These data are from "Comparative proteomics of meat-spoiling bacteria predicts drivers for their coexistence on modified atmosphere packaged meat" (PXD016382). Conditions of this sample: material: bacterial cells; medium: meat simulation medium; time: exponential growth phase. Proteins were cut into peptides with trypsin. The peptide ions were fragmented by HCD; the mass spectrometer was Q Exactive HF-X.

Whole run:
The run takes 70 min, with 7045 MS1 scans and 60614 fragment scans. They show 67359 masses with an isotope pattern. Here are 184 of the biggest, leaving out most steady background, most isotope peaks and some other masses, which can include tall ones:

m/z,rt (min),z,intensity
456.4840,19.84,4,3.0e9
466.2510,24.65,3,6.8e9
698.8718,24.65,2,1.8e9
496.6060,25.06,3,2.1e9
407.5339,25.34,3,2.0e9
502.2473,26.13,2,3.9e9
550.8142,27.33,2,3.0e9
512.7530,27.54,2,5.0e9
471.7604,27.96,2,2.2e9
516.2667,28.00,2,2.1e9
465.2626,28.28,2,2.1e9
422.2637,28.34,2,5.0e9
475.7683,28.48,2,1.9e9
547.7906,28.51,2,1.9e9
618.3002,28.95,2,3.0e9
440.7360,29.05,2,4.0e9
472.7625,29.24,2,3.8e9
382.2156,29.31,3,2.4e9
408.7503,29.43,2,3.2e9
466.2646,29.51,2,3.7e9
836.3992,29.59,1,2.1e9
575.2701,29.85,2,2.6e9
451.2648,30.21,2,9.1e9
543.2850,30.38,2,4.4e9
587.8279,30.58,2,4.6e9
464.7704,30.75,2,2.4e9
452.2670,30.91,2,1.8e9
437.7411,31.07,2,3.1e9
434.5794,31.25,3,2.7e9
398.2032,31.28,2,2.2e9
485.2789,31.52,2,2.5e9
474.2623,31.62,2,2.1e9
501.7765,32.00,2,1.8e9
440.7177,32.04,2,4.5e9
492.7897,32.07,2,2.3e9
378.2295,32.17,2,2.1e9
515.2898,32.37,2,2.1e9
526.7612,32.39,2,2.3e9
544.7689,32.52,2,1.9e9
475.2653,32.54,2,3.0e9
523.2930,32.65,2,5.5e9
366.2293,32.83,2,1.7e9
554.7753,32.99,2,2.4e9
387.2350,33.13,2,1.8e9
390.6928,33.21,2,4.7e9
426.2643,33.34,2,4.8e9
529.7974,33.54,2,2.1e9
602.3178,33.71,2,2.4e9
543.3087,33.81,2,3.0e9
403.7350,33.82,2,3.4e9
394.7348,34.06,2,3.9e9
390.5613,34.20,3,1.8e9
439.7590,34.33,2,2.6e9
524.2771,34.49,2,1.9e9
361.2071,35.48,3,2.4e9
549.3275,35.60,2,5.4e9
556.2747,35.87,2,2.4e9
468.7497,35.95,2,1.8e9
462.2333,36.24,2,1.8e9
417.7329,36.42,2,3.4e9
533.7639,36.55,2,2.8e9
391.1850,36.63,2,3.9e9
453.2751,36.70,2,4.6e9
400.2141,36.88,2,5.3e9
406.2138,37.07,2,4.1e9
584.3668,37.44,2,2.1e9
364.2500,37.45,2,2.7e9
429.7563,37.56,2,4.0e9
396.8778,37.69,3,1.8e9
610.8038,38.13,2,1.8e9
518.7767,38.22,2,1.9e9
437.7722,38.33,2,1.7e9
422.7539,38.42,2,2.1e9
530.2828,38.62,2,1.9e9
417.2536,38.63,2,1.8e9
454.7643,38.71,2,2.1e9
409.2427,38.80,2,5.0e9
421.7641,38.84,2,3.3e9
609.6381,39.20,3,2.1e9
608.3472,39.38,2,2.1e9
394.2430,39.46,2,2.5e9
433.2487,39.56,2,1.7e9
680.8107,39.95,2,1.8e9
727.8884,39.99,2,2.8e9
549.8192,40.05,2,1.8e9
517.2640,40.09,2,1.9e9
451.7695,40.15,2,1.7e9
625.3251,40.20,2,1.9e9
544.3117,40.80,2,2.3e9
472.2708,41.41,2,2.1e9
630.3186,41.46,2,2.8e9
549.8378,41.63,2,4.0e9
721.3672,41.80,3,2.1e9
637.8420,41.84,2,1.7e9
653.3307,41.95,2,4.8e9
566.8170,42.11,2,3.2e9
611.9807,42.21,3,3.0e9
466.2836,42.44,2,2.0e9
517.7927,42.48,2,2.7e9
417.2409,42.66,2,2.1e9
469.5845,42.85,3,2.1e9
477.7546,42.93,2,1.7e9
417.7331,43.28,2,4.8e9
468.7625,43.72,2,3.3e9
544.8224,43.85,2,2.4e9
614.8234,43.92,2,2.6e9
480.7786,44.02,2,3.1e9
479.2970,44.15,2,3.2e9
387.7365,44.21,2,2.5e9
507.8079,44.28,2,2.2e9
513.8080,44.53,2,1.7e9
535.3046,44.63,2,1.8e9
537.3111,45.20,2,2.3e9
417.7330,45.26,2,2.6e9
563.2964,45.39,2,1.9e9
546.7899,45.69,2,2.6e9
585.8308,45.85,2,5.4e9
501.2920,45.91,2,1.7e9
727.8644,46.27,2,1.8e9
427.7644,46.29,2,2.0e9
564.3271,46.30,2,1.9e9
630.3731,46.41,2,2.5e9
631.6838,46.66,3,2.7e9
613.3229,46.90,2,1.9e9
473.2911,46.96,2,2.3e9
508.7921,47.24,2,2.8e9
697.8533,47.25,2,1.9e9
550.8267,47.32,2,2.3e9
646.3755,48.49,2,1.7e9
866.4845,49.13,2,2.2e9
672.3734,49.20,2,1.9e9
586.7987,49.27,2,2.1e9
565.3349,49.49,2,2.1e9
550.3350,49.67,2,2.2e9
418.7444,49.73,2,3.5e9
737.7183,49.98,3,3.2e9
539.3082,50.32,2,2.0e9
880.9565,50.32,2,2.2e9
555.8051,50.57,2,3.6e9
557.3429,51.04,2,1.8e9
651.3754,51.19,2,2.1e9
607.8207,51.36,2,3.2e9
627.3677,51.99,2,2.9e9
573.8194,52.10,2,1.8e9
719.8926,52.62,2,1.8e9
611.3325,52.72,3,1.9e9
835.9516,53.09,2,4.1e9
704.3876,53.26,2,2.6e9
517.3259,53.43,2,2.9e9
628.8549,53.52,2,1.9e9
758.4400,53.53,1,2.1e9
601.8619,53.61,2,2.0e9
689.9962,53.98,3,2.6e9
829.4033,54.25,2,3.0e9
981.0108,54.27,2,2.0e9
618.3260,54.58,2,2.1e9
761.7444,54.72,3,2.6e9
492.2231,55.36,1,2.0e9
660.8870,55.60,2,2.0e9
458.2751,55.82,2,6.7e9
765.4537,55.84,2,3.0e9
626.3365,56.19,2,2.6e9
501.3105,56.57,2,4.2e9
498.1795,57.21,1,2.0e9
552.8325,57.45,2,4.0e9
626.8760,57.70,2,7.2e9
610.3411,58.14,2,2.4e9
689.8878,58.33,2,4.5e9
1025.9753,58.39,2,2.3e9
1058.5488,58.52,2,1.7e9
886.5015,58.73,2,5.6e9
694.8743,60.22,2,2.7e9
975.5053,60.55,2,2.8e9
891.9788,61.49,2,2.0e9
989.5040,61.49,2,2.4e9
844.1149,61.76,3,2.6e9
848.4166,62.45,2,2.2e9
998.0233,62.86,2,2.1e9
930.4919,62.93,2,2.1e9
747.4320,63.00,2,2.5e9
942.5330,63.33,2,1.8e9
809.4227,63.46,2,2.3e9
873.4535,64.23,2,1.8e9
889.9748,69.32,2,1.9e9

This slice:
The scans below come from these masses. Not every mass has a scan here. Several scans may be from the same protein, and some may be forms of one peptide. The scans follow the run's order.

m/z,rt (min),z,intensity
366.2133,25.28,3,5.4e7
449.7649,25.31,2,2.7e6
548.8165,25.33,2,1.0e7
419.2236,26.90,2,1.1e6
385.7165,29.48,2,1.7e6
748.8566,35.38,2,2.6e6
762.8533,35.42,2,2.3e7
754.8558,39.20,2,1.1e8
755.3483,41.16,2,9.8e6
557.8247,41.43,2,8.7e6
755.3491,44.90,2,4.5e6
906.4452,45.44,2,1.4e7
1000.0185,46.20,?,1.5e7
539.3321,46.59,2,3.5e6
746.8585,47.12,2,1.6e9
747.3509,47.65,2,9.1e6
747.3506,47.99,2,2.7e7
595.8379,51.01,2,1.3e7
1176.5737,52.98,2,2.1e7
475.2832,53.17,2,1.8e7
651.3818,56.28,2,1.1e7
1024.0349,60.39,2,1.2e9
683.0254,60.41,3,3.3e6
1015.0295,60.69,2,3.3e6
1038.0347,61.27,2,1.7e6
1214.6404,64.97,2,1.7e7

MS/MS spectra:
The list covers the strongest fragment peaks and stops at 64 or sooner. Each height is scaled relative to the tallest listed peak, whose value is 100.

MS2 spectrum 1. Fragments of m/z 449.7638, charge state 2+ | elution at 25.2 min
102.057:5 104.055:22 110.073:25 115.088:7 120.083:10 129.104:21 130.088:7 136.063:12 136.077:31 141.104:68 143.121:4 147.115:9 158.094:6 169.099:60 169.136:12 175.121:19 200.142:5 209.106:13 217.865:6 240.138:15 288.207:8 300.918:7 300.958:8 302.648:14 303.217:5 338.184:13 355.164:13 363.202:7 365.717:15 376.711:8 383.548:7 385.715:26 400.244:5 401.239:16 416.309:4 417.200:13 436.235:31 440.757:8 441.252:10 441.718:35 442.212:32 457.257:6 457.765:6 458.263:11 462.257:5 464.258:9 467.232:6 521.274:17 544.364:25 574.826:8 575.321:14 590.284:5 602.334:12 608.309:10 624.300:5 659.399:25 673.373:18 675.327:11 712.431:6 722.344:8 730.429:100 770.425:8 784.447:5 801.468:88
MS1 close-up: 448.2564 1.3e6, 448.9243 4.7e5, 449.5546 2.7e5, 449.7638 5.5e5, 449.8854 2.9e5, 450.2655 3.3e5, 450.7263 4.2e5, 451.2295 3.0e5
Proposed sequence: PAADQLRK
Probability correct: 99%
Also possible: nothing close
From: Large ribosomal subunit protein uL11 (rplK, A0A9Q3XTG7)
What each peak is:
- 147.115: y1
- 303.217: y2
- 544.364: y4
- 730.429: y6
- 365.717: y6^2
- 801.468: y7
- 401.239: y7^2
- 169.099: b2
- 240.138: b3
- 355.164: b4
- 376.711: b7^2
- 129.104: y1-H2O
- 130.088: y1-NH3
- 784.447: y7-NH3
- 141.104: a2
- 440.757: precursor-H2O^2
- 441.252: precursor-NH3^2

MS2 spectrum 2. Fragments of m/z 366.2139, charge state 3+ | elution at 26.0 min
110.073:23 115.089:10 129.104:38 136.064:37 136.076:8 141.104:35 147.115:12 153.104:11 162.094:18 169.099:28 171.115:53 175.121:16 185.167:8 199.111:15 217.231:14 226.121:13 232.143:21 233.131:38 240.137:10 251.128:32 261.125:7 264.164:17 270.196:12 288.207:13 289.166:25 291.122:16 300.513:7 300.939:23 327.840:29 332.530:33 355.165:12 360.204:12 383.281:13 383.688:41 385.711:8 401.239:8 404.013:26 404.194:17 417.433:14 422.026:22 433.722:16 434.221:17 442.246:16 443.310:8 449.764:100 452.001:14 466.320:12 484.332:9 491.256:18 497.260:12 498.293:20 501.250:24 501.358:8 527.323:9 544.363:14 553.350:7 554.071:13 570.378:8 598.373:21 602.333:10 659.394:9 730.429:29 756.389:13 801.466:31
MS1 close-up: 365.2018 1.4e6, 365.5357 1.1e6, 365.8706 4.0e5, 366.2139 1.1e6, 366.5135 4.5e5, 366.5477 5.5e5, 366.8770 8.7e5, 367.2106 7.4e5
Compared with scan 1, the neutral mass is about 198.11 Da heavier. The two peak together, so the shorter may have broken off the longer in the ion source. Recurring here: scan 1's y1, y4, y6, y7 and y7^2.
Proposed sequence: TPPAADQLRK
Probability correct: 99%
Also possible: nothing close
From: Large ribosomal subunit protein uL11 (rplK, A0A9Q3XTG7)
What each peak is:
- 147.115: y1
- 544.363: y4
- 659.394: y5
- 730.429: y6
- 801.466: y7
- 401.239: y7^2
- 449.764: y8^2
- 498.293: y9^2
- 332.530: y9^3
- 199.111: b2
- 129.104: y1-H2O
- 171.115: a2
- 240.137: int(PAA)
- 355.165: int(PAAD)

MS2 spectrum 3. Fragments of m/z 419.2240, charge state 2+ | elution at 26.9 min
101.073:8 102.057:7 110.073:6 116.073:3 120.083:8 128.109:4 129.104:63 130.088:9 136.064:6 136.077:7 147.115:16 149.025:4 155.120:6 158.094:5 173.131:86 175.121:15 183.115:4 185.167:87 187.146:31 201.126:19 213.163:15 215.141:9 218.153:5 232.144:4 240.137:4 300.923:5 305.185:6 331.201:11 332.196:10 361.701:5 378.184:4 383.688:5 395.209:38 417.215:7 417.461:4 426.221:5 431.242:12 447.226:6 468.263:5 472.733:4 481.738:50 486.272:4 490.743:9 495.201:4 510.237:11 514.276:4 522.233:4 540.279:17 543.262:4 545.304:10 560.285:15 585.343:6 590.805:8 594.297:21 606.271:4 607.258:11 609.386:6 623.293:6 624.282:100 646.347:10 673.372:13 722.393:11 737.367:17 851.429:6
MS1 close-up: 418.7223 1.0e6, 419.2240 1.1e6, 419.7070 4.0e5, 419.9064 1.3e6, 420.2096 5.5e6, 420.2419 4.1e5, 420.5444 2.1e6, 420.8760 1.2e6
Proposed sequence: VINDYGR with an M+1 precursor
Probability correct: 90%
Also possible: nothing close
From: DNA gyrase subunit B (gyrB, A0ABM9V4C7)
What each peak is:
- 175.121: y1
- 232.144: y2
- 395.209: y3
- 510.237: y4
- 624.282: y5
- 737.367: y6
- 213.163: b2
- 158.094: y1-NH3
- 378.184: y3-NH3
- 606.271: y5-H2O
- 607.258: y5-NH3
- 185.167: a2
- 136.077: imm. Y

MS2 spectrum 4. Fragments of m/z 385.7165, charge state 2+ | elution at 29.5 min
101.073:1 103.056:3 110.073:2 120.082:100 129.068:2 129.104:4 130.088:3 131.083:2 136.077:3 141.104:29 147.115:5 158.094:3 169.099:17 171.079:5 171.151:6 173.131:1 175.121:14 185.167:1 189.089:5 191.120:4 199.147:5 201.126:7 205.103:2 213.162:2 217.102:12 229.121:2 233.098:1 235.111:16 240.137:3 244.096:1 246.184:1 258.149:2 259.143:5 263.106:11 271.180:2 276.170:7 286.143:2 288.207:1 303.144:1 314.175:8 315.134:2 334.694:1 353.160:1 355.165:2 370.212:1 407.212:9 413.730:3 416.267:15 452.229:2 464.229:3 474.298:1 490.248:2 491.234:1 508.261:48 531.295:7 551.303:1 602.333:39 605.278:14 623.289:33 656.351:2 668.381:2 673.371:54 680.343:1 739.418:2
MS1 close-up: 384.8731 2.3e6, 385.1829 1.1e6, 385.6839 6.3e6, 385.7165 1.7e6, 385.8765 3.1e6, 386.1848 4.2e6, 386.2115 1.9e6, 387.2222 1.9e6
Compared with scan 1, the neutral mass is about 128.09 Da lighter. Recurring here: that scan's b2, b3 and b4. Moved by the same mass: that scan's y2 to 175.121 (y1 here), y4 to 416.267 (y3 here), y6 to 602.333 (y5 here), y7 to 673.371 (y6 here).
Proposed sequence: PAADQLR
Probability correct: 99%
Also possible: nothing close
From: Large ribosomal subunit protein uL11 (rplK, A0A9Q3XTG7)
What each peak is:
- 175.121: y1
- 288.207: y2
- 416.267: y3
- 531.295: y4
- 602.333: y5
- 673.371: y6
- 169.099: b2
- 240.137: b3
- 355.165: b4
- 158.094: y1-NH3
- 271.180: y2-NH3
- 656.351: y6-NH3
- 141.104: a2
- 315.134: int(ADQ)
- 101.073: imm. Q

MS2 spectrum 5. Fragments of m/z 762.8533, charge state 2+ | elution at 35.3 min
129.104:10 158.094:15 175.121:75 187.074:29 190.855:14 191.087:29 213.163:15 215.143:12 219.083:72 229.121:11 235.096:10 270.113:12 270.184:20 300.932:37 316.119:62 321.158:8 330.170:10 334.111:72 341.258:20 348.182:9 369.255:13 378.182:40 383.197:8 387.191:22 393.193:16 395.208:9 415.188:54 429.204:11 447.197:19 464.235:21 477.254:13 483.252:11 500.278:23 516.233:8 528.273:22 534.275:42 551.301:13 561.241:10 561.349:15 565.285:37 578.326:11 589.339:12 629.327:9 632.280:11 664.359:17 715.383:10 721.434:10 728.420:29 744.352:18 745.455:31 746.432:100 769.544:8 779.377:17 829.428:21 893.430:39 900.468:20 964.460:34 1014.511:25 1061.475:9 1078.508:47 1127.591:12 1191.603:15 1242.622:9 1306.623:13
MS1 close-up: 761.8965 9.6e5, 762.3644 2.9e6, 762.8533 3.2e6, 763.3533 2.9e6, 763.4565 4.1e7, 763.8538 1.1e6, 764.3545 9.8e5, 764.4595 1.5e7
Proposed sequence: M[Oxidation]ADLNANDVTAAM[Oxidation]R
Probability correct: 99%
Also possible: nothing close
From: Large ribosomal subunit protein uL11 (rplK, A0A9Q3XTG7)
What each peak is:
- 175.121: y1
- 393.193: y3
- 464.235: y4
- 565.285: y5
- 664.359: y6
- 779.377: y7
- 893.430: y8
- 964.460: y9
- 1078.508: y10
- 1191.603: y11
- 1306.623: y12
- 219.083: b2
- 334.111: b3
- 447.197: b4
- 561.241: b5
- 632.280: b6
- 1061.475: b10
- 158.094: y1-NH3
- 715.383: y7-CH4SO
- 829.428: y8-CH4SO
- 900.468: y9-CH4SO
- 1014.511: y10-CH4SO
- 1127.591: y11-CH4SO
- 1242.622: y12-CH4SO
- 270.113: b3-CH4SO
- 383.197: b4-CH4SO
- 191.087: a2
- 387.191: int(DVTA)

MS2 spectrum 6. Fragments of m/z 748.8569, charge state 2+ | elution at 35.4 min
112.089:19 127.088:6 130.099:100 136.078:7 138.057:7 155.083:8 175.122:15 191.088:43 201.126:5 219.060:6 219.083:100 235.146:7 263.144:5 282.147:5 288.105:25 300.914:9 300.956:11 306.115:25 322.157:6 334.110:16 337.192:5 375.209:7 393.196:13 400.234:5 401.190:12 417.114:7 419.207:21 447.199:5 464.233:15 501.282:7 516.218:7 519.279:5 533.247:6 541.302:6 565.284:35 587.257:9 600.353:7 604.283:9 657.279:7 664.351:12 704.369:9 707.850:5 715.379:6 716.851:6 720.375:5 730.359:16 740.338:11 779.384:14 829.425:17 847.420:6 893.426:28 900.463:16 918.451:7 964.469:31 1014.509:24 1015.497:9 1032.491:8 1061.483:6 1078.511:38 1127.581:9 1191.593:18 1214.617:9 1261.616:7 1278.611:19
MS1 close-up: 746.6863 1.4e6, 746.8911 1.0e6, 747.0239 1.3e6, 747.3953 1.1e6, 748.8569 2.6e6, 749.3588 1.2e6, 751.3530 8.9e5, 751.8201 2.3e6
Proposed sequence: MGDLNANDVTAAM[Oxidation]R with an M+2 precursor
Probability correct: 90%
Also possible: nothing close
From: a variant or close relative of Large ribosomal subunit protein uL11 (rplK, A0A9Q3XTG7)
What each peak is:
- 175.122: y1
- 322.157: y2
- 393.196: y3
- 464.233: y4
- 565.284: y5
- 664.351: y6
- 779.384: y7
- 893.426: y8
- 964.469: y9
- 1078.511: y10
- 1191.593: y11
- 400.234: y4-CH4SO
- 501.282: y5-CH4SO
- 600.353: y6-CH4SO
- 715.379: y7-CH4SO
- 829.425: y8-CH4SO
- 900.463: y9-CH4SO
- 1014.509: y10-CH4SO
- 1061.483: y10-NH3
- 112.089: imm. R-NH3

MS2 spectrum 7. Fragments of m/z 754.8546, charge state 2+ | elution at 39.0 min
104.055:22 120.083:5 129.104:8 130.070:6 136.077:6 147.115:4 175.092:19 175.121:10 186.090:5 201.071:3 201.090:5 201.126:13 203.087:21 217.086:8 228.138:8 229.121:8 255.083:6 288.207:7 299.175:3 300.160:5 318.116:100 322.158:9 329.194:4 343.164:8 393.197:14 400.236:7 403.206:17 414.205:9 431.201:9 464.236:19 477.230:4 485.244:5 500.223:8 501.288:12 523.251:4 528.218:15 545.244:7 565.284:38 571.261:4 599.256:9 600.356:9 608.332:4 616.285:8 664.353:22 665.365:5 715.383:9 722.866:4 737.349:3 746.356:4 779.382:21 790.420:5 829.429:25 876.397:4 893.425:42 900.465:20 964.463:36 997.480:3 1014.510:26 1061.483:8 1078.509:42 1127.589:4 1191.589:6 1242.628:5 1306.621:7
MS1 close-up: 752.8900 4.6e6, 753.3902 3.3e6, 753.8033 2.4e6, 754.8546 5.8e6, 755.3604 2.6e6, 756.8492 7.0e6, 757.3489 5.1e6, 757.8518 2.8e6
Relative to scan 5, this peptide measures about 16.00 Da lighter. Recurring here: that scan's y5, y6, y7, y8, y9, y10, y11 and y12. Moved by the same mass: scan 5's b2 to 203.087, b3 to 318.116, b4 to 431.201, b5 to 545.244, b6 to 616.285.
Proposed sequence: MADLNANDVTAAM[Oxidation]R
Probability correct: 99%
Also possible: nothing close
From: Large ribosomal subunit protein uL11 (rplK, A0A9Q3XTG7)
What each peak is:
- 175.121: y1
- 322.158: y2
- 393.197: y3
- 464.236: y4
- 565.284: y5
- 664.353: y6
- 779.382: y7
- 893.425: y8
- 964.463: y9
- 1078.509: y10
- 1191.589: y11
- 1306.621: y12
- 203.087: b2
- 318.116: b3
- 431.201: b4
- 545.244: b5
- 616.285: b6
- 400.236: y4-CH4SO
- 501.288: y5-CH4SO
- 600.356: y6-CH4SO
- 715.383: y7-CH4SO
- 829.429: y8-CH4SO
- 876.397: y8-NH3
- 900.465: y9-CH4SO
- 1014.510: y10-CH4SO
- 1061.483: y10-NH3
- 1127.589: y11-CH4SO
- 1242.628: y12-CH4SO
- 528.218: b5-NH3
- 599.256: b6-NH3
- 175.092: a2
- 403.206: a4
- 186.090: int(NA)
- 201.126: int(VT)
- 228.138: int(LN)
- 229.121: int(DL)
- 299.175: int(LNA)
- 300.160: int(ADL)
- 343.164: int(DLN)
- 414.205: int(ADLN)
- 104.055: imm. M

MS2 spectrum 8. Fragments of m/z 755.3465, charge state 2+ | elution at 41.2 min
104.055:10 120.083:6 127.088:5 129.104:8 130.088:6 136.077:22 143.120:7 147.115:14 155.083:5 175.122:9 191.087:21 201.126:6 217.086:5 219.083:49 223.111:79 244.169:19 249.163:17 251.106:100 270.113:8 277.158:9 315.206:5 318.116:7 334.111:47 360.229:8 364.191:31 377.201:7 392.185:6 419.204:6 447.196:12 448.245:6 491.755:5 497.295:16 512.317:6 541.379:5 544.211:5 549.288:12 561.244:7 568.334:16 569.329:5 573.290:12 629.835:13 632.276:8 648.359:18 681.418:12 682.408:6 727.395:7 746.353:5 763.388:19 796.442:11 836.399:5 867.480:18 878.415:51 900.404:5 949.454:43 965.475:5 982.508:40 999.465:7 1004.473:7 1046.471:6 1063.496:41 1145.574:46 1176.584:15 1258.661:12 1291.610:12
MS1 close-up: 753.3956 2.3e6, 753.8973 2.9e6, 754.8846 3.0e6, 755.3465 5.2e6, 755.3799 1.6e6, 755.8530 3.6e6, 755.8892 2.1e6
Relative to scan 5, the neutral mass is about 15.01 Da lighter. Shared peaks include scan 5's b2, b3, b4, b5, b6 and y1. Shifted by that mass: that scan's y8 to 878.415, y9 to 949.454, y10 to 1063.496, y11 to 1176.584, y12 to 1291.610.
Proposed sequence: M[Oxidation]ADLNAN[Deamidated]DVTAAMR
Probability correct: 99%
Also possible: nothing close
From: Large ribosomal subunit protein uL11 (rplK, A0A9Q3XTG7)
What each peak is:
- 175.122: y1
- 377.201: y3
- 549.288: y5
- 648.359: y6
- 763.388: y7
- 878.415: y8
- 949.454: y9
- 1063.496: y10
- 1176.584: y11
- 1291.610: y12
- 219.083: b2
- 334.111: b3
- 447.196: b4
- 561.244: b5
- 632.276: b6
- 746.353: y7-NH3
- 1046.471: y10-NH3
- 155.083: b2-CH4SO
- 270.113: b3-CH4SO
- 544.211: b5-NH3
- 191.087: a2
- 419.204: a4
- 104.055: imm. M

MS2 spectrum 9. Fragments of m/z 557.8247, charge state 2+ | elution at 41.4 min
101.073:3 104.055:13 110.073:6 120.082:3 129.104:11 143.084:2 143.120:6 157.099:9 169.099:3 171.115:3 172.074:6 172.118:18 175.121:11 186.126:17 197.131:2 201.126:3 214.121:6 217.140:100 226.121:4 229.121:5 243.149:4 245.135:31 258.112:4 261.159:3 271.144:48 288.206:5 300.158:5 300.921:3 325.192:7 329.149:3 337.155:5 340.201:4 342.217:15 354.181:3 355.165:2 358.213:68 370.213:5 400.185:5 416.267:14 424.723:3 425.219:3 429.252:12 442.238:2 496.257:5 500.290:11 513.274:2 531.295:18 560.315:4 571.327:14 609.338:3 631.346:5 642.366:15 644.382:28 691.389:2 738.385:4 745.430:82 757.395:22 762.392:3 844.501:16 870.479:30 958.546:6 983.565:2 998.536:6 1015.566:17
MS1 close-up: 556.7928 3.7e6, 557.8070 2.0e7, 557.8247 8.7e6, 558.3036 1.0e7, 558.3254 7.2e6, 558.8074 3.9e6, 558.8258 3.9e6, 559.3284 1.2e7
Proposed sequence: VGNVTLDQIR
Probability correct: 99%
Also possible: nothing close
From: Large ribosomal subunit protein uL11 (rplK, A0A9Q3XTG7)
What each peak is:
- 175.121: y1
- 288.206: y2
- 416.267: y3
- 531.295: y4
- 644.382: y5
- 745.430: y6
- 844.501: y7
- 958.546: y8
- 1015.566: y9
- 157.099: b2
- 271.144: b3
- 370.213: b4
- 998.536: y9-NH3
- 129.104: a2
- 243.149: a3
- 342.217: a4
- 101.073: imm. Q

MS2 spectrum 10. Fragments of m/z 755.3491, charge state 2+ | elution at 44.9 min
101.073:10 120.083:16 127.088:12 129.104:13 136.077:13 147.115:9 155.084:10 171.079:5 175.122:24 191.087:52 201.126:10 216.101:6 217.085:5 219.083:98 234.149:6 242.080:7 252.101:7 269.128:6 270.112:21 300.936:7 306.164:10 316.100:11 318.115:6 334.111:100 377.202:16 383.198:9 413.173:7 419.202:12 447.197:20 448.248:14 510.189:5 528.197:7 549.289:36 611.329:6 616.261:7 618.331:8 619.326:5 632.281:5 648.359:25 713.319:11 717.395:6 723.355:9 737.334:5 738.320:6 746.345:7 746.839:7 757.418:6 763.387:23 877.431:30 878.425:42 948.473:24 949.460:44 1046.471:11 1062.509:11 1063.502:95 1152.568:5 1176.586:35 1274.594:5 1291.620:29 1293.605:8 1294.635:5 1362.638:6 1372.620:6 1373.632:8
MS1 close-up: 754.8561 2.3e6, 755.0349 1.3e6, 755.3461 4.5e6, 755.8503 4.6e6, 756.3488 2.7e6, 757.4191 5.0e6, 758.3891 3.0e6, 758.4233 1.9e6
Same precursor as scan 8, but 4 min later. Recurring here: scan 8's y5, y6, y7, y8, y9, y10, y11 and y12.
Proposed sequence: M[Oxidation]ADLNAN[Deamidated]DVTAAMR
Probability correct: 85%
Also possible: M[Oxidation]ADLN[Deamidated]ANDVTAAMR (confidence 10%)
Too few site-determining ions to place the modification firmly.
From: Large ribosomal subunit protein uL11 (rplK, A0A9Q3XTG7)
What each peak is (best match):
- 175.122: y1
- 306.164: y2
- 377.202: y3
- 549.289: y5
- 648.359: y6
- 763.387: y7
- 878.425: y8
- 949.460: y9
- 1063.502: y10
- 1176.586: y11
- 1291.620: y12
- 219.083: b2
- 334.111: b3
- 447.197: b4
- 632.281: b6
- 1046.471: y10-NH3
- 1274.594: y12-NH3
- 155.084: b2-CH4SO
- 270.112: b3-CH4SO
- 316.100: b3-H2O
- 383.198: b4-CH4SO
- 191.087: a2
- 419.202: a4
- 746.345: precursor-H2O^2
- 746.839: precursor-NH3^2
- 201.126: int(VT)

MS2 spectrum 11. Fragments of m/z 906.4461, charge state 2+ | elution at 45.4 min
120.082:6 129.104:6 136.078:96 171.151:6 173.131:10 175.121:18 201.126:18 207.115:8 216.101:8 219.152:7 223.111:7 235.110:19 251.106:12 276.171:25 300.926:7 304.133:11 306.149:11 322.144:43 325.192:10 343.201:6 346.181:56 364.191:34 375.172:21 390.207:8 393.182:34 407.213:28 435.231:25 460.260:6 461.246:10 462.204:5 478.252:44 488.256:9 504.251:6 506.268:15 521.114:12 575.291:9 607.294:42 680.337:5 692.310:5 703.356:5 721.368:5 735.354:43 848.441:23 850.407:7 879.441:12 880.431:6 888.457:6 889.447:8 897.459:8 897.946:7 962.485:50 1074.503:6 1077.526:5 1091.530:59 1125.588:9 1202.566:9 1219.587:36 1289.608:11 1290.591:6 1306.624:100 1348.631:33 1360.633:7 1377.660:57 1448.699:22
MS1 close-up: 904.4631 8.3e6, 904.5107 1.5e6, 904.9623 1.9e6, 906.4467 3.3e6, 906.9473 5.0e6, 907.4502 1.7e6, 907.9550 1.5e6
Proposed sequence: LSYAASQENLQEAMTR
Probability correct: 99%
Also possible: nothing close
From: Aminotransferase (KIJ12_01700, A0A9Q3SUD4)
What each peak is:
- 175.121: y1
- 276.171: y2
- 407.213: y3
- 478.252: y4
- 607.294: y5
- 735.354: y6
- 848.441: y7
- 962.485: y8
- 1091.530: y9
- 1219.587: y10
- 1306.624: y11
- 1377.660: y12
- 1448.699: y13
- 201.126: b2
- 364.191: b3
- 435.231: b4
- 506.268: b5
- 721.368: b7
- 850.407: b8
- 1077.526: b10
- 1074.503: y9-NH3
- 1202.566: y10-NH3
- 1289.608: y11-NH3
- 1360.633: y12-NH3
- 346.181: b3-H2O
- 488.256: b5-H2O
- 575.291: b6-H2O
- 703.356: b7-H2O
- 173.131: a2
- 207.115: int(YA-CO)
- 216.101: int(SQ)
- 223.111: int(SY-CO)
- 235.110: int(YA)
- 251.106: int(SY)
- 304.133: int(SYA-H2O)
- 306.149: int(YAA)
- 322.144: int(SYA)
- 393.182: int(SYAA)
- 136.078: imm. Y

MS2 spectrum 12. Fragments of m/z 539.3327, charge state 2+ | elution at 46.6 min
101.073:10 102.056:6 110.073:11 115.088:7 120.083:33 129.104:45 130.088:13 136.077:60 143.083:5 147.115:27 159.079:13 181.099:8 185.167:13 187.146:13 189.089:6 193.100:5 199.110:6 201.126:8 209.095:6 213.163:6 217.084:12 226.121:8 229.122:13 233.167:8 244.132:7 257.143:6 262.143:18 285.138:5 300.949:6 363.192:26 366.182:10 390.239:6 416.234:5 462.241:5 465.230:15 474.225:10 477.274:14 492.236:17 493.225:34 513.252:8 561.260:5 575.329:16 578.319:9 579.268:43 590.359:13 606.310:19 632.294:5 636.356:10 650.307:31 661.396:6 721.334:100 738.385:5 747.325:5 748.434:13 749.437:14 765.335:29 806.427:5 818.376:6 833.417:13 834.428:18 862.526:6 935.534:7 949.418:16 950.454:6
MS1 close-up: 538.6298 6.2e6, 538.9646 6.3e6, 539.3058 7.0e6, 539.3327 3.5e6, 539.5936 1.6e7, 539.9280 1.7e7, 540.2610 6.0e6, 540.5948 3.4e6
Proposed sequence: none found

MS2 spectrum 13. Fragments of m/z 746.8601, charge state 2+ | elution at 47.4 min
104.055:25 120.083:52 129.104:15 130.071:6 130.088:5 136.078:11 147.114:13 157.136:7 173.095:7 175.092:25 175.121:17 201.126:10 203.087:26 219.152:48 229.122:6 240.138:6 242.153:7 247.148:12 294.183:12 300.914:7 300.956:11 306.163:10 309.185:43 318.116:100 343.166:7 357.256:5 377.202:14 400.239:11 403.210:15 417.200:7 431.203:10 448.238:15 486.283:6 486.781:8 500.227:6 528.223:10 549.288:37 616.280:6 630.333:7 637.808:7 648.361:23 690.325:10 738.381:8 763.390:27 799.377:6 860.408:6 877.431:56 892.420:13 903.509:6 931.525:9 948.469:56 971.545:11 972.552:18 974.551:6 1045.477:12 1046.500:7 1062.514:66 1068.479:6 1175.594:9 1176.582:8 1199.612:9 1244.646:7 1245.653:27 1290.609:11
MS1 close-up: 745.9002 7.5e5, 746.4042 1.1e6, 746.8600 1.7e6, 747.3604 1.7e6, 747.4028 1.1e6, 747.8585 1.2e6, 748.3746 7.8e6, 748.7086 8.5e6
Compared with scan 7, the neutral mass is about 15.99 Da lighter. Recurring here: that scan's b2, b3, b4, b6 and y1. Shifted by that mass: that scan's y2 to 306.163, y3 to 377.202, y4 to 448.238, y5 to 549.288, y6 to 648.361.
Proposed sequence: MADLNANDVTAAMR
Probability correct: 99%
Also possible: nothing close
From: Large ribosomal subunit protein uL11 (rplK, A0A9Q3XTG7)
What each peak is:
- 175.121: y1
- 306.163: y2
- 377.202: y3
- 448.238: y4
- 549.288: y5
- 648.361: y6
- 763.390: y7
- 877.431: y8
- 948.469: y9
- 1062.514: y10
- 1175.594: y11
- 203.087: b2
- 318.116: b3
- 431.203: b4
- 616.280: b6
- 1045.477: b10
- 860.408: y8-NH3
- 528.223: b5-NH3
- 175.092: a2
- 173.095: int(TA)
- 201.126: int(VT)
- 229.122: int(DL)
- 343.166: int(DLN)
- 104.055: imm. M

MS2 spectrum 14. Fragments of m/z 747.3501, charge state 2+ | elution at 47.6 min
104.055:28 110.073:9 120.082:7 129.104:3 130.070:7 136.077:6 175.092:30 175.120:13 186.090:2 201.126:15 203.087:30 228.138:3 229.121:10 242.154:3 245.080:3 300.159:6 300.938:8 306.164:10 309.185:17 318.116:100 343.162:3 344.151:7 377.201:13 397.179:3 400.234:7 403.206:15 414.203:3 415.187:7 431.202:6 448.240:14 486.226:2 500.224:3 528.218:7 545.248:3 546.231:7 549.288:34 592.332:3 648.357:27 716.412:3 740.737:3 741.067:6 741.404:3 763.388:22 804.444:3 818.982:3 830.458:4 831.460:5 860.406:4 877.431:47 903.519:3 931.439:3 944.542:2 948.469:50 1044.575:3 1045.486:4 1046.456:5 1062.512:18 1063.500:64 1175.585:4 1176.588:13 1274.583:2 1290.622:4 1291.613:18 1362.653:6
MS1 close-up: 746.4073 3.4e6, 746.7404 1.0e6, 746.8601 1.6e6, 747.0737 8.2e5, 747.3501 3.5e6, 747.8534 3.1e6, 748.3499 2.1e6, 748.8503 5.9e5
Relative to scan 13, this peptide measures about 0.98 Da heavier. The peaks in common include scan 13's y2, y3, y4, y5, y6, y7, y8 and y9. Shifted by that mass: scan 13's b10 to 1046.456, y10 to 1063.500, y11 to 1176.588.
Proposed sequence: MADLN[Deamidated]ANDVTAAMR
Probability correct: 99%
Also possible: nothing close
From: Large ribosomal subunit protein uL11 (rplK, A0A9Q3XTG7)
What each peak is:
- 175.120: y1
- 306.164: y2
- 377.201: y3
- 448.240: y4
- 549.288: y5
- 648.357: y6
- 763.388: y7
- 877.431: y8
- 948.469: y9
- 1063.500: y10
- 1176.588: y11
- 1291.613: y12
- 1362.653: y13
- 203.087: b2
- 318.116: b3
- 431.202: b4
- 546.231: b5
- 1046.456: b10
- 860.406: y8-NH3
- 931.439: y9-NH3
- 1045.486: y10-H2O
- 1274.583: y12-NH3
- 528.218: b5-H2O
- 175.092: a2
- 403.206: a4
- 186.090: int(AN)
- 201.126: int(VT)
- 229.121: int(DL)
- 300.159: int(ADL)
- 344.151: int(DLN[Deamidated])
- 414.203: int(LN[Deamidated]AN)
- 415.187: int(ADLN[Deamidated])
- 104.055: imm. M

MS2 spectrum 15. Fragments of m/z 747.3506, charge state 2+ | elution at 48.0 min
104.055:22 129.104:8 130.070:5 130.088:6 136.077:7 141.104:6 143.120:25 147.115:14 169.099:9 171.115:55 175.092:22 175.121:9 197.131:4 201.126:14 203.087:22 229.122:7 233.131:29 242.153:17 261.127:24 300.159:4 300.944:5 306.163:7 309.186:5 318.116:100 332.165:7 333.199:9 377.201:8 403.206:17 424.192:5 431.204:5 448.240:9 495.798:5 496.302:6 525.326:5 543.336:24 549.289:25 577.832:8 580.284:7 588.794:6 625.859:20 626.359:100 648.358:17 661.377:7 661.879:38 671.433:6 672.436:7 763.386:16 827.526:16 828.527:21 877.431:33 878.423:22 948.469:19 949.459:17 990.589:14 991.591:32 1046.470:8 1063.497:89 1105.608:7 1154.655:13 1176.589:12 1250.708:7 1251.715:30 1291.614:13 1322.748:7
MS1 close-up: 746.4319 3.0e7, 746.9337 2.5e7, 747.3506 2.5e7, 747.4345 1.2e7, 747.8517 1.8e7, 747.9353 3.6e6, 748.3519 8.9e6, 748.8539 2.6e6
Same precursor as scan 14 and at about the same time. Shared peaks include that scan's y5, y6, y7, y8, y9, y10, y11 and y12.
Proposed sequence: MADLN[Deamidated]ANDVTAAMR
Probability correct: 85%
Also possible: MADLNAN[Deamidated]DVTAAMR (confidence 15%)
Too few site-determining ions to place the modification firmly.
From: Large ribosomal subunit protein uL11 (rplK, A0A9Q3XTG7)
What each peak is (best match):
- 175.121: y1
- 306.163: y2
- 377.201: y3
- 448.240: y4
- 549.289: y5
- 648.358: y6
- 763.386: y7
- 877.431: y8
- 948.469: y9
- 1063.497: y10
- 1176.589: y11
- 588.794: y11^2
- 1291.614: y12
- 203.087: b2
- 318.116: b3
- 431.204: b4
- 1046.470: y10-NH3
- 580.284: y11-NH3^2
- 175.092: a2
- 403.206: a4
- 300.159: int(ADL)
- 104.055: imm. M

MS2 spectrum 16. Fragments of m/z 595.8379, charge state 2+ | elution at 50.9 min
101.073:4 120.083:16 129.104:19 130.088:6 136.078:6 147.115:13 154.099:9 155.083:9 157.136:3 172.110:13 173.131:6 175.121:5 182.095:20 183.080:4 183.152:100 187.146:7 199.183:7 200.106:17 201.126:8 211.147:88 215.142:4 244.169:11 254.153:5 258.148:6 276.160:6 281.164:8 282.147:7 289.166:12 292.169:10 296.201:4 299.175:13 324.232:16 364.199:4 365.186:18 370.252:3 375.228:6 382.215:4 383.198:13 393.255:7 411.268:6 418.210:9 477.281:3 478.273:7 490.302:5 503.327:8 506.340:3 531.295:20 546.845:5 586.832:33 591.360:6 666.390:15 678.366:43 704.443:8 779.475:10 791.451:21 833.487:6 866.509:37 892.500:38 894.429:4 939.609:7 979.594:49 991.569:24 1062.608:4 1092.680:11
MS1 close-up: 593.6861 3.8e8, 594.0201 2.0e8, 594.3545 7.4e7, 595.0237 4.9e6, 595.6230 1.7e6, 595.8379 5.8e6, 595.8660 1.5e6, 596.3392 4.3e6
Proposed sequence: QAVTLFLENR
Probability correct: 99%
Also possible: nothing close
From: Aminotransferase (KIJ12_01700, A0A9Q3SUD4)
What each peak is:
- 175.121: y1
- 289.166: y2
- 418.210: y3
- 531.295: y4
- 678.366: y5
- 791.451: y6
- 892.500: y7
- 991.569: y8
- 1062.608: y9
- 200.106: b2
- 299.175: b3
- 182.095: b2-H2O
- 183.080: b2-NH3
- 281.164: b3-H2O
- 282.147: b3-NH3
- 382.215: b4-H2O
- 383.198: b4-NH3
- 101.073: a1
- 172.110: a2
- 586.832: precursor-H2O^2
- 120.083: imm. F

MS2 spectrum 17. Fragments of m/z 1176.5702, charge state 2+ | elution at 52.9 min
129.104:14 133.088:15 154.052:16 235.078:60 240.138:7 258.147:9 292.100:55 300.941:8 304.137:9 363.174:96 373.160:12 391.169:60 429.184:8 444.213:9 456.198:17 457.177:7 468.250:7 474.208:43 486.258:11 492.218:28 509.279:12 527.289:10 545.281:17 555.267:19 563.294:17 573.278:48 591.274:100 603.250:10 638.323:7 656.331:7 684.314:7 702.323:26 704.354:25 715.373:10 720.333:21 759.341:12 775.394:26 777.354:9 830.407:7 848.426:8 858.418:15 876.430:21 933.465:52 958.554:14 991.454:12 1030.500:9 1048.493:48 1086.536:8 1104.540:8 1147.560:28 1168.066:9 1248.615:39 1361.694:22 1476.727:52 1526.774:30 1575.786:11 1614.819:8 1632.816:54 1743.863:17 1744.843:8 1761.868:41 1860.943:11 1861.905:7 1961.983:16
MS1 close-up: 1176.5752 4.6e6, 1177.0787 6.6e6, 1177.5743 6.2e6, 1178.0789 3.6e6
Proposed sequence: SM[Oxidation]GVTVEGVDLTVDGTAIKEDAE
Probability correct: 99%
Also possible: nothing close
From: Large ribosomal subunit protein uL11 (rplK, A0A9Q3XTG7)
What each peak is:
- 591.274: y5
- 704.354: y6
- 775.394: y7
- 933.465: y9
- 1048.493: y10
- 1147.560: y11
- 1248.615: y12
- 1361.694: y13
- 1476.727: y14
- 1575.786: y15
- 1632.816: y16
- 1860.943: y18
- 1961.983: y19
- 235.078: b2
- 292.100: b3
- 391.169: b4
- 492.218: b5
- 720.333: b7
- 777.354: b8
- 876.430: b9
- 991.454: b10
- 1104.540: b11
- 1761.868: b18
- 1614.819: y16-H2O
- 1744.843: y17-NH3
- 373.160: b4-H2O
- 474.208: b5-H2O
- 527.289: b6-CH4SO
- 573.278: b6-H2O
- 656.331: b7-CH4SO
- 702.323: b7-H2O
- 759.341: b8-H2O
- 858.418: b9-H2O
- 1086.536: b11-H2O
- 1743.863: b18-H2O
- 363.174: a4
- 848.426: a9
- 1168.066: precursor-NH3^2
- 240.138: int(KE-H2O)
- 258.147: int(KE)
- 304.137: int(M[Oxidation]GV)
- 444.213: int(KEDA)

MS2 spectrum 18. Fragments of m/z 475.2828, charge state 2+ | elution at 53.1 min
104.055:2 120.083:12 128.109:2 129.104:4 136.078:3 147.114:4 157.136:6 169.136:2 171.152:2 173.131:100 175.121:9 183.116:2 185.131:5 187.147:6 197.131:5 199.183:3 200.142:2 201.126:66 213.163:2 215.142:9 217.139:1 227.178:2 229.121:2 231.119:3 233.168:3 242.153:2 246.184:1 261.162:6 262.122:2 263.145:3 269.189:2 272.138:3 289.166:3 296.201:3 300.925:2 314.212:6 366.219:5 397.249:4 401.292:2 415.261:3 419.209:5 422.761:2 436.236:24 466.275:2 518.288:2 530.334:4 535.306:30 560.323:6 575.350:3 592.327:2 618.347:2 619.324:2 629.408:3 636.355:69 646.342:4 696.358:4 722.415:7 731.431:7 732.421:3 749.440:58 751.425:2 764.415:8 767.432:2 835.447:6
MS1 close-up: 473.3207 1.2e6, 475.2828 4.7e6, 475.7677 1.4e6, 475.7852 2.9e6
Proposed sequence: SLLTVFNR
Probability correct: 99%
Also possible: nothing close
From: Aminotransferase (KIJ12_01700, A0A9Q3SUD4)
What each peak is:
- 175.121: y1
- 289.166: y2
- 436.236: y3
- 535.306: y4
- 636.355: y5
- 749.440: y6
- 201.126: b2
- 314.212: b3
- 415.261: b4
- 272.138: y2-NH3
- 419.209: y3-NH3
- 618.347: y5-H2O
- 619.324: y5-NH3
- 731.431: y6-H2O
- 732.421: y6-NH3
- 366.219: y6-H2O^2
- 422.761: y7-H2O^2
- 183.116: b2-H2O
- 296.201: b3-H2O
- 397.249: b4-H2O
- 173.131: a2
- 466.275: precursor-H2O^2
- 187.147: int(LT-CO)
- 197.131: int(LT-H2O)
- 199.183: int(LL-CO)
- 215.142: int(LT)
- 227.178: int(LL)
- 262.122: int(FN)
- 120.083: imm. F

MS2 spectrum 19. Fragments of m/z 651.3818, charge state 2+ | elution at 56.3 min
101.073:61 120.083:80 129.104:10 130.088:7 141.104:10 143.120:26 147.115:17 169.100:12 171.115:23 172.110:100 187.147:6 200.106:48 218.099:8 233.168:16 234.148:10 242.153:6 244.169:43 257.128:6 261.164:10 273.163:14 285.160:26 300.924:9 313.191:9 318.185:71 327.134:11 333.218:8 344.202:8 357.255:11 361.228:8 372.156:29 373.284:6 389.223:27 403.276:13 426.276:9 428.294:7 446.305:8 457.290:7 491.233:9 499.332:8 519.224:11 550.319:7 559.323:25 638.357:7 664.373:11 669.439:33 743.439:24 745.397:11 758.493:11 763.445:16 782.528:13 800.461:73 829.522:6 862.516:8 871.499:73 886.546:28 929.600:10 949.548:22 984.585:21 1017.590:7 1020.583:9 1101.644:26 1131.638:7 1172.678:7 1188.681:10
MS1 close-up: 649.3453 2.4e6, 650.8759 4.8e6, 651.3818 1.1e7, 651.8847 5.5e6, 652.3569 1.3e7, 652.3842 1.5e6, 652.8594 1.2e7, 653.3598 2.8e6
Proposed sequence: IGFLAGPAELVSK
Probability correct: 90%
Also possible: nothing close
From: Aminotransferase (KIJ12_01700, A0A9Q3SUD4)
What each peak is:
- 147.115: y1
- 234.148: y2
- 333.218: y3
- 446.305: y4
- 743.439: y7
- 800.461: y8
- 871.499: y9
- 984.585: y10
- 1188.681: y12
- 171.115: b2
- 318.185: b3
- 129.104: y1-H2O
- 130.088: y1-NH3
- 428.294: y4-H2O
- 143.120: a2
- 242.153: int(LAG)
- 389.223: int(GFLA)
- 120.083: imm. F
Probably mixed in: GINMGAANSILIK (2+, m/z 651.37): b3 285.160, y3 373.284, y8 829.522, y9 886.546, y10 1017.590, y11 1131.638

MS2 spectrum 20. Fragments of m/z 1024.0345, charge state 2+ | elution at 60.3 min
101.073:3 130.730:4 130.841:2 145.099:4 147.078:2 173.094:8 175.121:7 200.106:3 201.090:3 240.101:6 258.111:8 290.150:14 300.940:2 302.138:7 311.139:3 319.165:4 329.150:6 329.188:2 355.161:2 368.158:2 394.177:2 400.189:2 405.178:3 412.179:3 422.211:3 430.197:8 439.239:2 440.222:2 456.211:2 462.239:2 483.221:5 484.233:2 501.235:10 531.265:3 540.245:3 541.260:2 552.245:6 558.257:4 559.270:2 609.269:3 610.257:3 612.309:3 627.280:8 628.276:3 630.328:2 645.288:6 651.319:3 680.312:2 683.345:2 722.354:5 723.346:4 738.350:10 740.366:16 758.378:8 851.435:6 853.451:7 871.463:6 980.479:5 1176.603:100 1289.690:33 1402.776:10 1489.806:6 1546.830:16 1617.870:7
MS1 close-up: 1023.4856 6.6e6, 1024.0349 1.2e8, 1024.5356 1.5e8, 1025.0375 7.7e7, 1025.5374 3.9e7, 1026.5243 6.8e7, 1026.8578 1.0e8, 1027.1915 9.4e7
Proposed sequence: TAEQAGSIIPVEISVFDDR
Probability correct: 99%
Also possible: nothing close
From: Large ribosomal subunit protein uL11 (rplK, A0A9Q3XTG7)
What each peak is:
- 175.121: y1
- 290.150: y2
- 405.178: y3
- 552.245: y4
- 651.319: y5
- 738.350: y6
- 851.435: y7
- 980.479: y8
- 1176.603: y10
- 1289.690: y11
- 1402.776: y12
- 1489.806: y13
- 1546.830: y14
- 1617.870: y15
- 173.094: b2
- 302.138: b3
- 430.197: b4
- 501.235: b5
- 558.257: b6
- 645.288: b7
- 758.378: b8
- 871.463: b9
- 483.221: b5-H2O
- 540.245: b6-H2O
- 627.280: b7-H2O
- 740.366: b8-H2O
- 853.451: b9-H2O
- 145.099: a2
- 200.106: int(QA)
- 201.090: int(AE)
- 240.101: int(EQ-H2O)
- 258.111: int(EQ)
- 311.139: int(AEQ-H2O)
- 329.150: int(AEQ)
- 329.188: int(AGSI)
- 400.189: int(AEQA)
- 101.073: imm. Q

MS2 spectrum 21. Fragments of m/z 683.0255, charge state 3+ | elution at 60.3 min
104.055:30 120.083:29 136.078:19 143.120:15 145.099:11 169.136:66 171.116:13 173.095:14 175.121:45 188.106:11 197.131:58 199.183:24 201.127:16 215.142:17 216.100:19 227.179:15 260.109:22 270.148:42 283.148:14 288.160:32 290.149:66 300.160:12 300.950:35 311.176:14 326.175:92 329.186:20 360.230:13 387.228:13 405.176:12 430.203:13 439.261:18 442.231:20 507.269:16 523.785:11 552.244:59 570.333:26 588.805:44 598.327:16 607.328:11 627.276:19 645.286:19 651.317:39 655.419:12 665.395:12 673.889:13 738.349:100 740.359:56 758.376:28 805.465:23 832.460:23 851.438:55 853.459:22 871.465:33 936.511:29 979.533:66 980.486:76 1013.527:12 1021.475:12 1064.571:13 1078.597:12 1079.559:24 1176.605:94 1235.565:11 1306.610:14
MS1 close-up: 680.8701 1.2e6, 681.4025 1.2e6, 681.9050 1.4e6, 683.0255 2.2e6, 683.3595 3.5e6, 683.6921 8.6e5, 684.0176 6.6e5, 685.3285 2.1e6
Same neutral mass as scan 20, in a different charge state and at about the same time. Recurring here: that scan's y2, y3, y4, y5, y6, y7, y8 and y10.
Proposed sequence: TAEQAGSIIPVEISVFDDR
Probability correct: 99%
Also possible: nothing close
From: Large ribosomal subunit protein uL11 (rplK, A0A9Q3XTG7)
What each peak is:
- 175.121: y1
- 290.149: y2
- 405.176: y3
- 552.244: y4
- 651.317: y5
- 738.349: y6
- 851.438: y7
- 980.486: y8
- 1079.559: y9
- 1176.605: y10
- 588.805: y10^2
- 173.095: b2
- 430.203: b4
- 645.286: b7
- 758.376: b8
- 871.465: b9
- 627.276: b7-H2O
- 740.359: b8-H2O
- 853.459: b9-H2O
- 145.099: a2
- 169.136: int(PV-CO)
- 197.131: int(PV)
- 199.183: int(II-CO)
- 201.127: int(SI)
- 216.100: int(AGS)
- 227.179: int(II)
- 326.175: int(PVE)
- 329.186: int(AGSI)
- 439.261: int(IPVE)
- 120.083: imm. F

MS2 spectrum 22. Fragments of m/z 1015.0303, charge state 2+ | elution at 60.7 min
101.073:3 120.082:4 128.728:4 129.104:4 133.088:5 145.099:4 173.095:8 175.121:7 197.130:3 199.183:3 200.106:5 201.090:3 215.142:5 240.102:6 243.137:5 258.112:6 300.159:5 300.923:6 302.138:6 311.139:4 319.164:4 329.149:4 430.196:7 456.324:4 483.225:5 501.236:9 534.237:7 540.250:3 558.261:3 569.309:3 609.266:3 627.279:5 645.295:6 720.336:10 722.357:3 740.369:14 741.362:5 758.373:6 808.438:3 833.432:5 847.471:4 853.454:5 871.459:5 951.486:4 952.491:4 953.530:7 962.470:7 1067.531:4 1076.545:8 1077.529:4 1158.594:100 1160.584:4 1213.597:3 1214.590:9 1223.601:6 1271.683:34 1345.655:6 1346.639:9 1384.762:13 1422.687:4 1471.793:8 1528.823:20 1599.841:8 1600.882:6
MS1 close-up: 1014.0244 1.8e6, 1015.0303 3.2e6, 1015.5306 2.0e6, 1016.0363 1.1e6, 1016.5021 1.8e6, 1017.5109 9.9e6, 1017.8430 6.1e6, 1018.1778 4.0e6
Proposed sequence: TAEQAGSIIPVEISVFD[Dehydrated]DR
Probability correct: 45%
Also possible: TAEQAGSIIPVEISVFDD[Dehydrated]R (confidence 45%)
Too few site-determining ions to place the modification firmly.
From: Large ribosomal subunit protein uL11 (rplK, A0A9Q3XTG7)
What each peak is (best match):
- 175.121: y1
- 534.237: y4
- 720.336: y6
- 833.432: y7
- 962.470: y8
- 1158.594: y10
- 1271.683: y11
- 1384.762: y12
- 1471.793: y13
- 1528.823: y14
- 1599.841: y15
- 173.095: b2
- 302.138: b3
- 430.196: b4
- 501.236: b5
- 558.261: b6
- 645.295: b7
- 758.373: b8
- 871.459: b9
- 483.225: b5-H2O
- 540.250: b6-H2O
- 627.279: b7-H2O
- 740.369: b8-H2O
- 741.362: b8-NH3
- 853.454: b9-H2O
- 951.486: b10-NH3
- 145.099: a2
- 197.130: int(PV)
- 200.106: int(QA)
- 201.090: int(AE)
- 215.142: int(EI-CO)
- 240.102: int(EQ-H2O)
- 243.137: int(EI)
- 258.112: int(EQ)
- 311.139: int(AEQ-H2O)
- 329.149: int(AEQ)
- 101.073: imm. Q
- 120.082: imm. F
- 952.491: b10-NH3 isotope

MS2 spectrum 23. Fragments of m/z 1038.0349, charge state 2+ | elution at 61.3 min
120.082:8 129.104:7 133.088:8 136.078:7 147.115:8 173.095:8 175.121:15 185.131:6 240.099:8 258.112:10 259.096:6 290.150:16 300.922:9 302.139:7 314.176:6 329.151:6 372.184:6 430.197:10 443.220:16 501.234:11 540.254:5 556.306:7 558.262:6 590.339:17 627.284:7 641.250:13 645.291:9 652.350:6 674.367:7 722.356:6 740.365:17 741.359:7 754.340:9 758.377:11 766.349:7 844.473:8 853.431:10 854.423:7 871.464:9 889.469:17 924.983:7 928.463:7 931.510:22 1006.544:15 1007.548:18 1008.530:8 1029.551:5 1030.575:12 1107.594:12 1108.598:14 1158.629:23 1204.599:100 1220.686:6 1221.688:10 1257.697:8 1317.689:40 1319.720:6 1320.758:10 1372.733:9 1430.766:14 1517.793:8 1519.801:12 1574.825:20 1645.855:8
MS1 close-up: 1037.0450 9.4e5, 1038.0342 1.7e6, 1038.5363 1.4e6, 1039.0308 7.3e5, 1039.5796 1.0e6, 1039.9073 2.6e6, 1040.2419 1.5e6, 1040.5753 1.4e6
Compared with scan 21, this peptide measures about 28.00 Da heavier. Recurring here: scan 21's b2, b4, b7, b8, b9, y1 and y2. Shifted by that mass: that scan's y6 to 766.349, y10 to 1204.599.
Proposed sequence: TAEQAGSIIPVEIS[Formyl]VFDDR
Probability correct: 85%
Also possible: nothing close
From: Large ribosomal subunit protein uL11 (rplK, A0A9Q3XTG7)
What each peak is:
- 175.121: y1
- 290.150: y2
- 766.349: y6
- 1204.599: y10
- 1317.689: y11
- 1430.766: y12
- 1517.793: y13
- 1574.825: y14
- 1645.855: y15
- 173.095: b2
- 302.139: b3
- 430.197: b4
- 501.234: b5
- 558.262: b6
- 645.291: b7
- 758.377: b8
- 871.464: b9
- 540.254: b6-H2O
- 627.284: b7-H2O
- 740.365: b8-H2O
- 741.359: b8-NH3
- 854.423: b9-NH3
- 240.099: int(EQ-H2O)
- 258.112: int(EQ)
- 329.151: int(AEQ)
- 120.082: imm. F

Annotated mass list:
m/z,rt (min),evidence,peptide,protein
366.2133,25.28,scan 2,TPPAADQLRK,rplK
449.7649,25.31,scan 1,PAADQLRK,rplK
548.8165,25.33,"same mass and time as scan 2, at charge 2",TPPAADQLRK,rplK
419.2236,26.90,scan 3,VINDYGR with an M+1 precursor,gyrB
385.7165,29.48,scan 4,PAADQLR,rplK
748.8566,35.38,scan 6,MGDLNANDVTAAM[Oxidation]R with an M+2 precursor,a variant or close relative of rplK
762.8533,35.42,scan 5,M[Oxidation]ADLNANDVTAAM[Oxidation]R,rplK
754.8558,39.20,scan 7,MADLNANDVTAAM[Oxidation]R,rplK
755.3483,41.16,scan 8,M[Oxidation]ADLNAN[Deamidated]DVTAAMR,rplK
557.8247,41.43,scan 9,VGNVTLDQIR,rplK
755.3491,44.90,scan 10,M[Oxidation]ADLNAN[Deamidated]DVTAAMR (site uncertain),rplK
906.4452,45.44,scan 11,LSYAASQENLQEAMTR,Aminotransferase (A0A9Q3SUD4)
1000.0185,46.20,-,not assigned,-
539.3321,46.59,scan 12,not assigned,-
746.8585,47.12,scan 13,MADLNANDVTAAMR,rplK
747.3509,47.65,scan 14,MADLN[Deamidated]ANDVTAAMR,rplK
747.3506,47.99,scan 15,MADLN[Deamidated]ANDVTAAMR (site uncertain),rplK
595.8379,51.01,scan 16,QAVTLFLENR,Aminotransferase (A0A9Q3SUD4)
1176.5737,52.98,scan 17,SM[Oxidation]GVTVEGVDLTVDGTAIKEDAE,rplK
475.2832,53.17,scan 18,SLLTVFNR,Aminotransferase (A0A9Q3SUD4)
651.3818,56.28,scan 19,IGFLAGPAELVSK,Aminotransferase (A0A9Q3SUD4)
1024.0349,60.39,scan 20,TAEQAGSIIPVEISVFDDR,rplK
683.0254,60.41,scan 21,TAEQAGSIIPVEISVFDDR,rplK
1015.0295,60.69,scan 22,TAEQAGSIIPVEISVFD[Dehydrated]DR (site uncertain),rplK
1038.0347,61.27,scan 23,TAEQAGSIIPVEIS[Formyl]VFDDR,rplK
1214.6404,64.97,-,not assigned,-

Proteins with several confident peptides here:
- Scans 1, 2, 4, 5, 6, 7, 8, 9, 10, 13, 14, 15, 17, 20, 21, 22 and 23: 8 peptides of Large ribosomal subunit protein uL11 (rplK, A0A9Q3XTG7) or of its close relatives.
- Scans 11, 16, 18 and 19: 4 peptides of Aminotransferase (KIJ12_01700, A0A9Q3SUD4). These scans cover residues 7-14, 79-88, 250-262 and 372-387 of its 398 residues.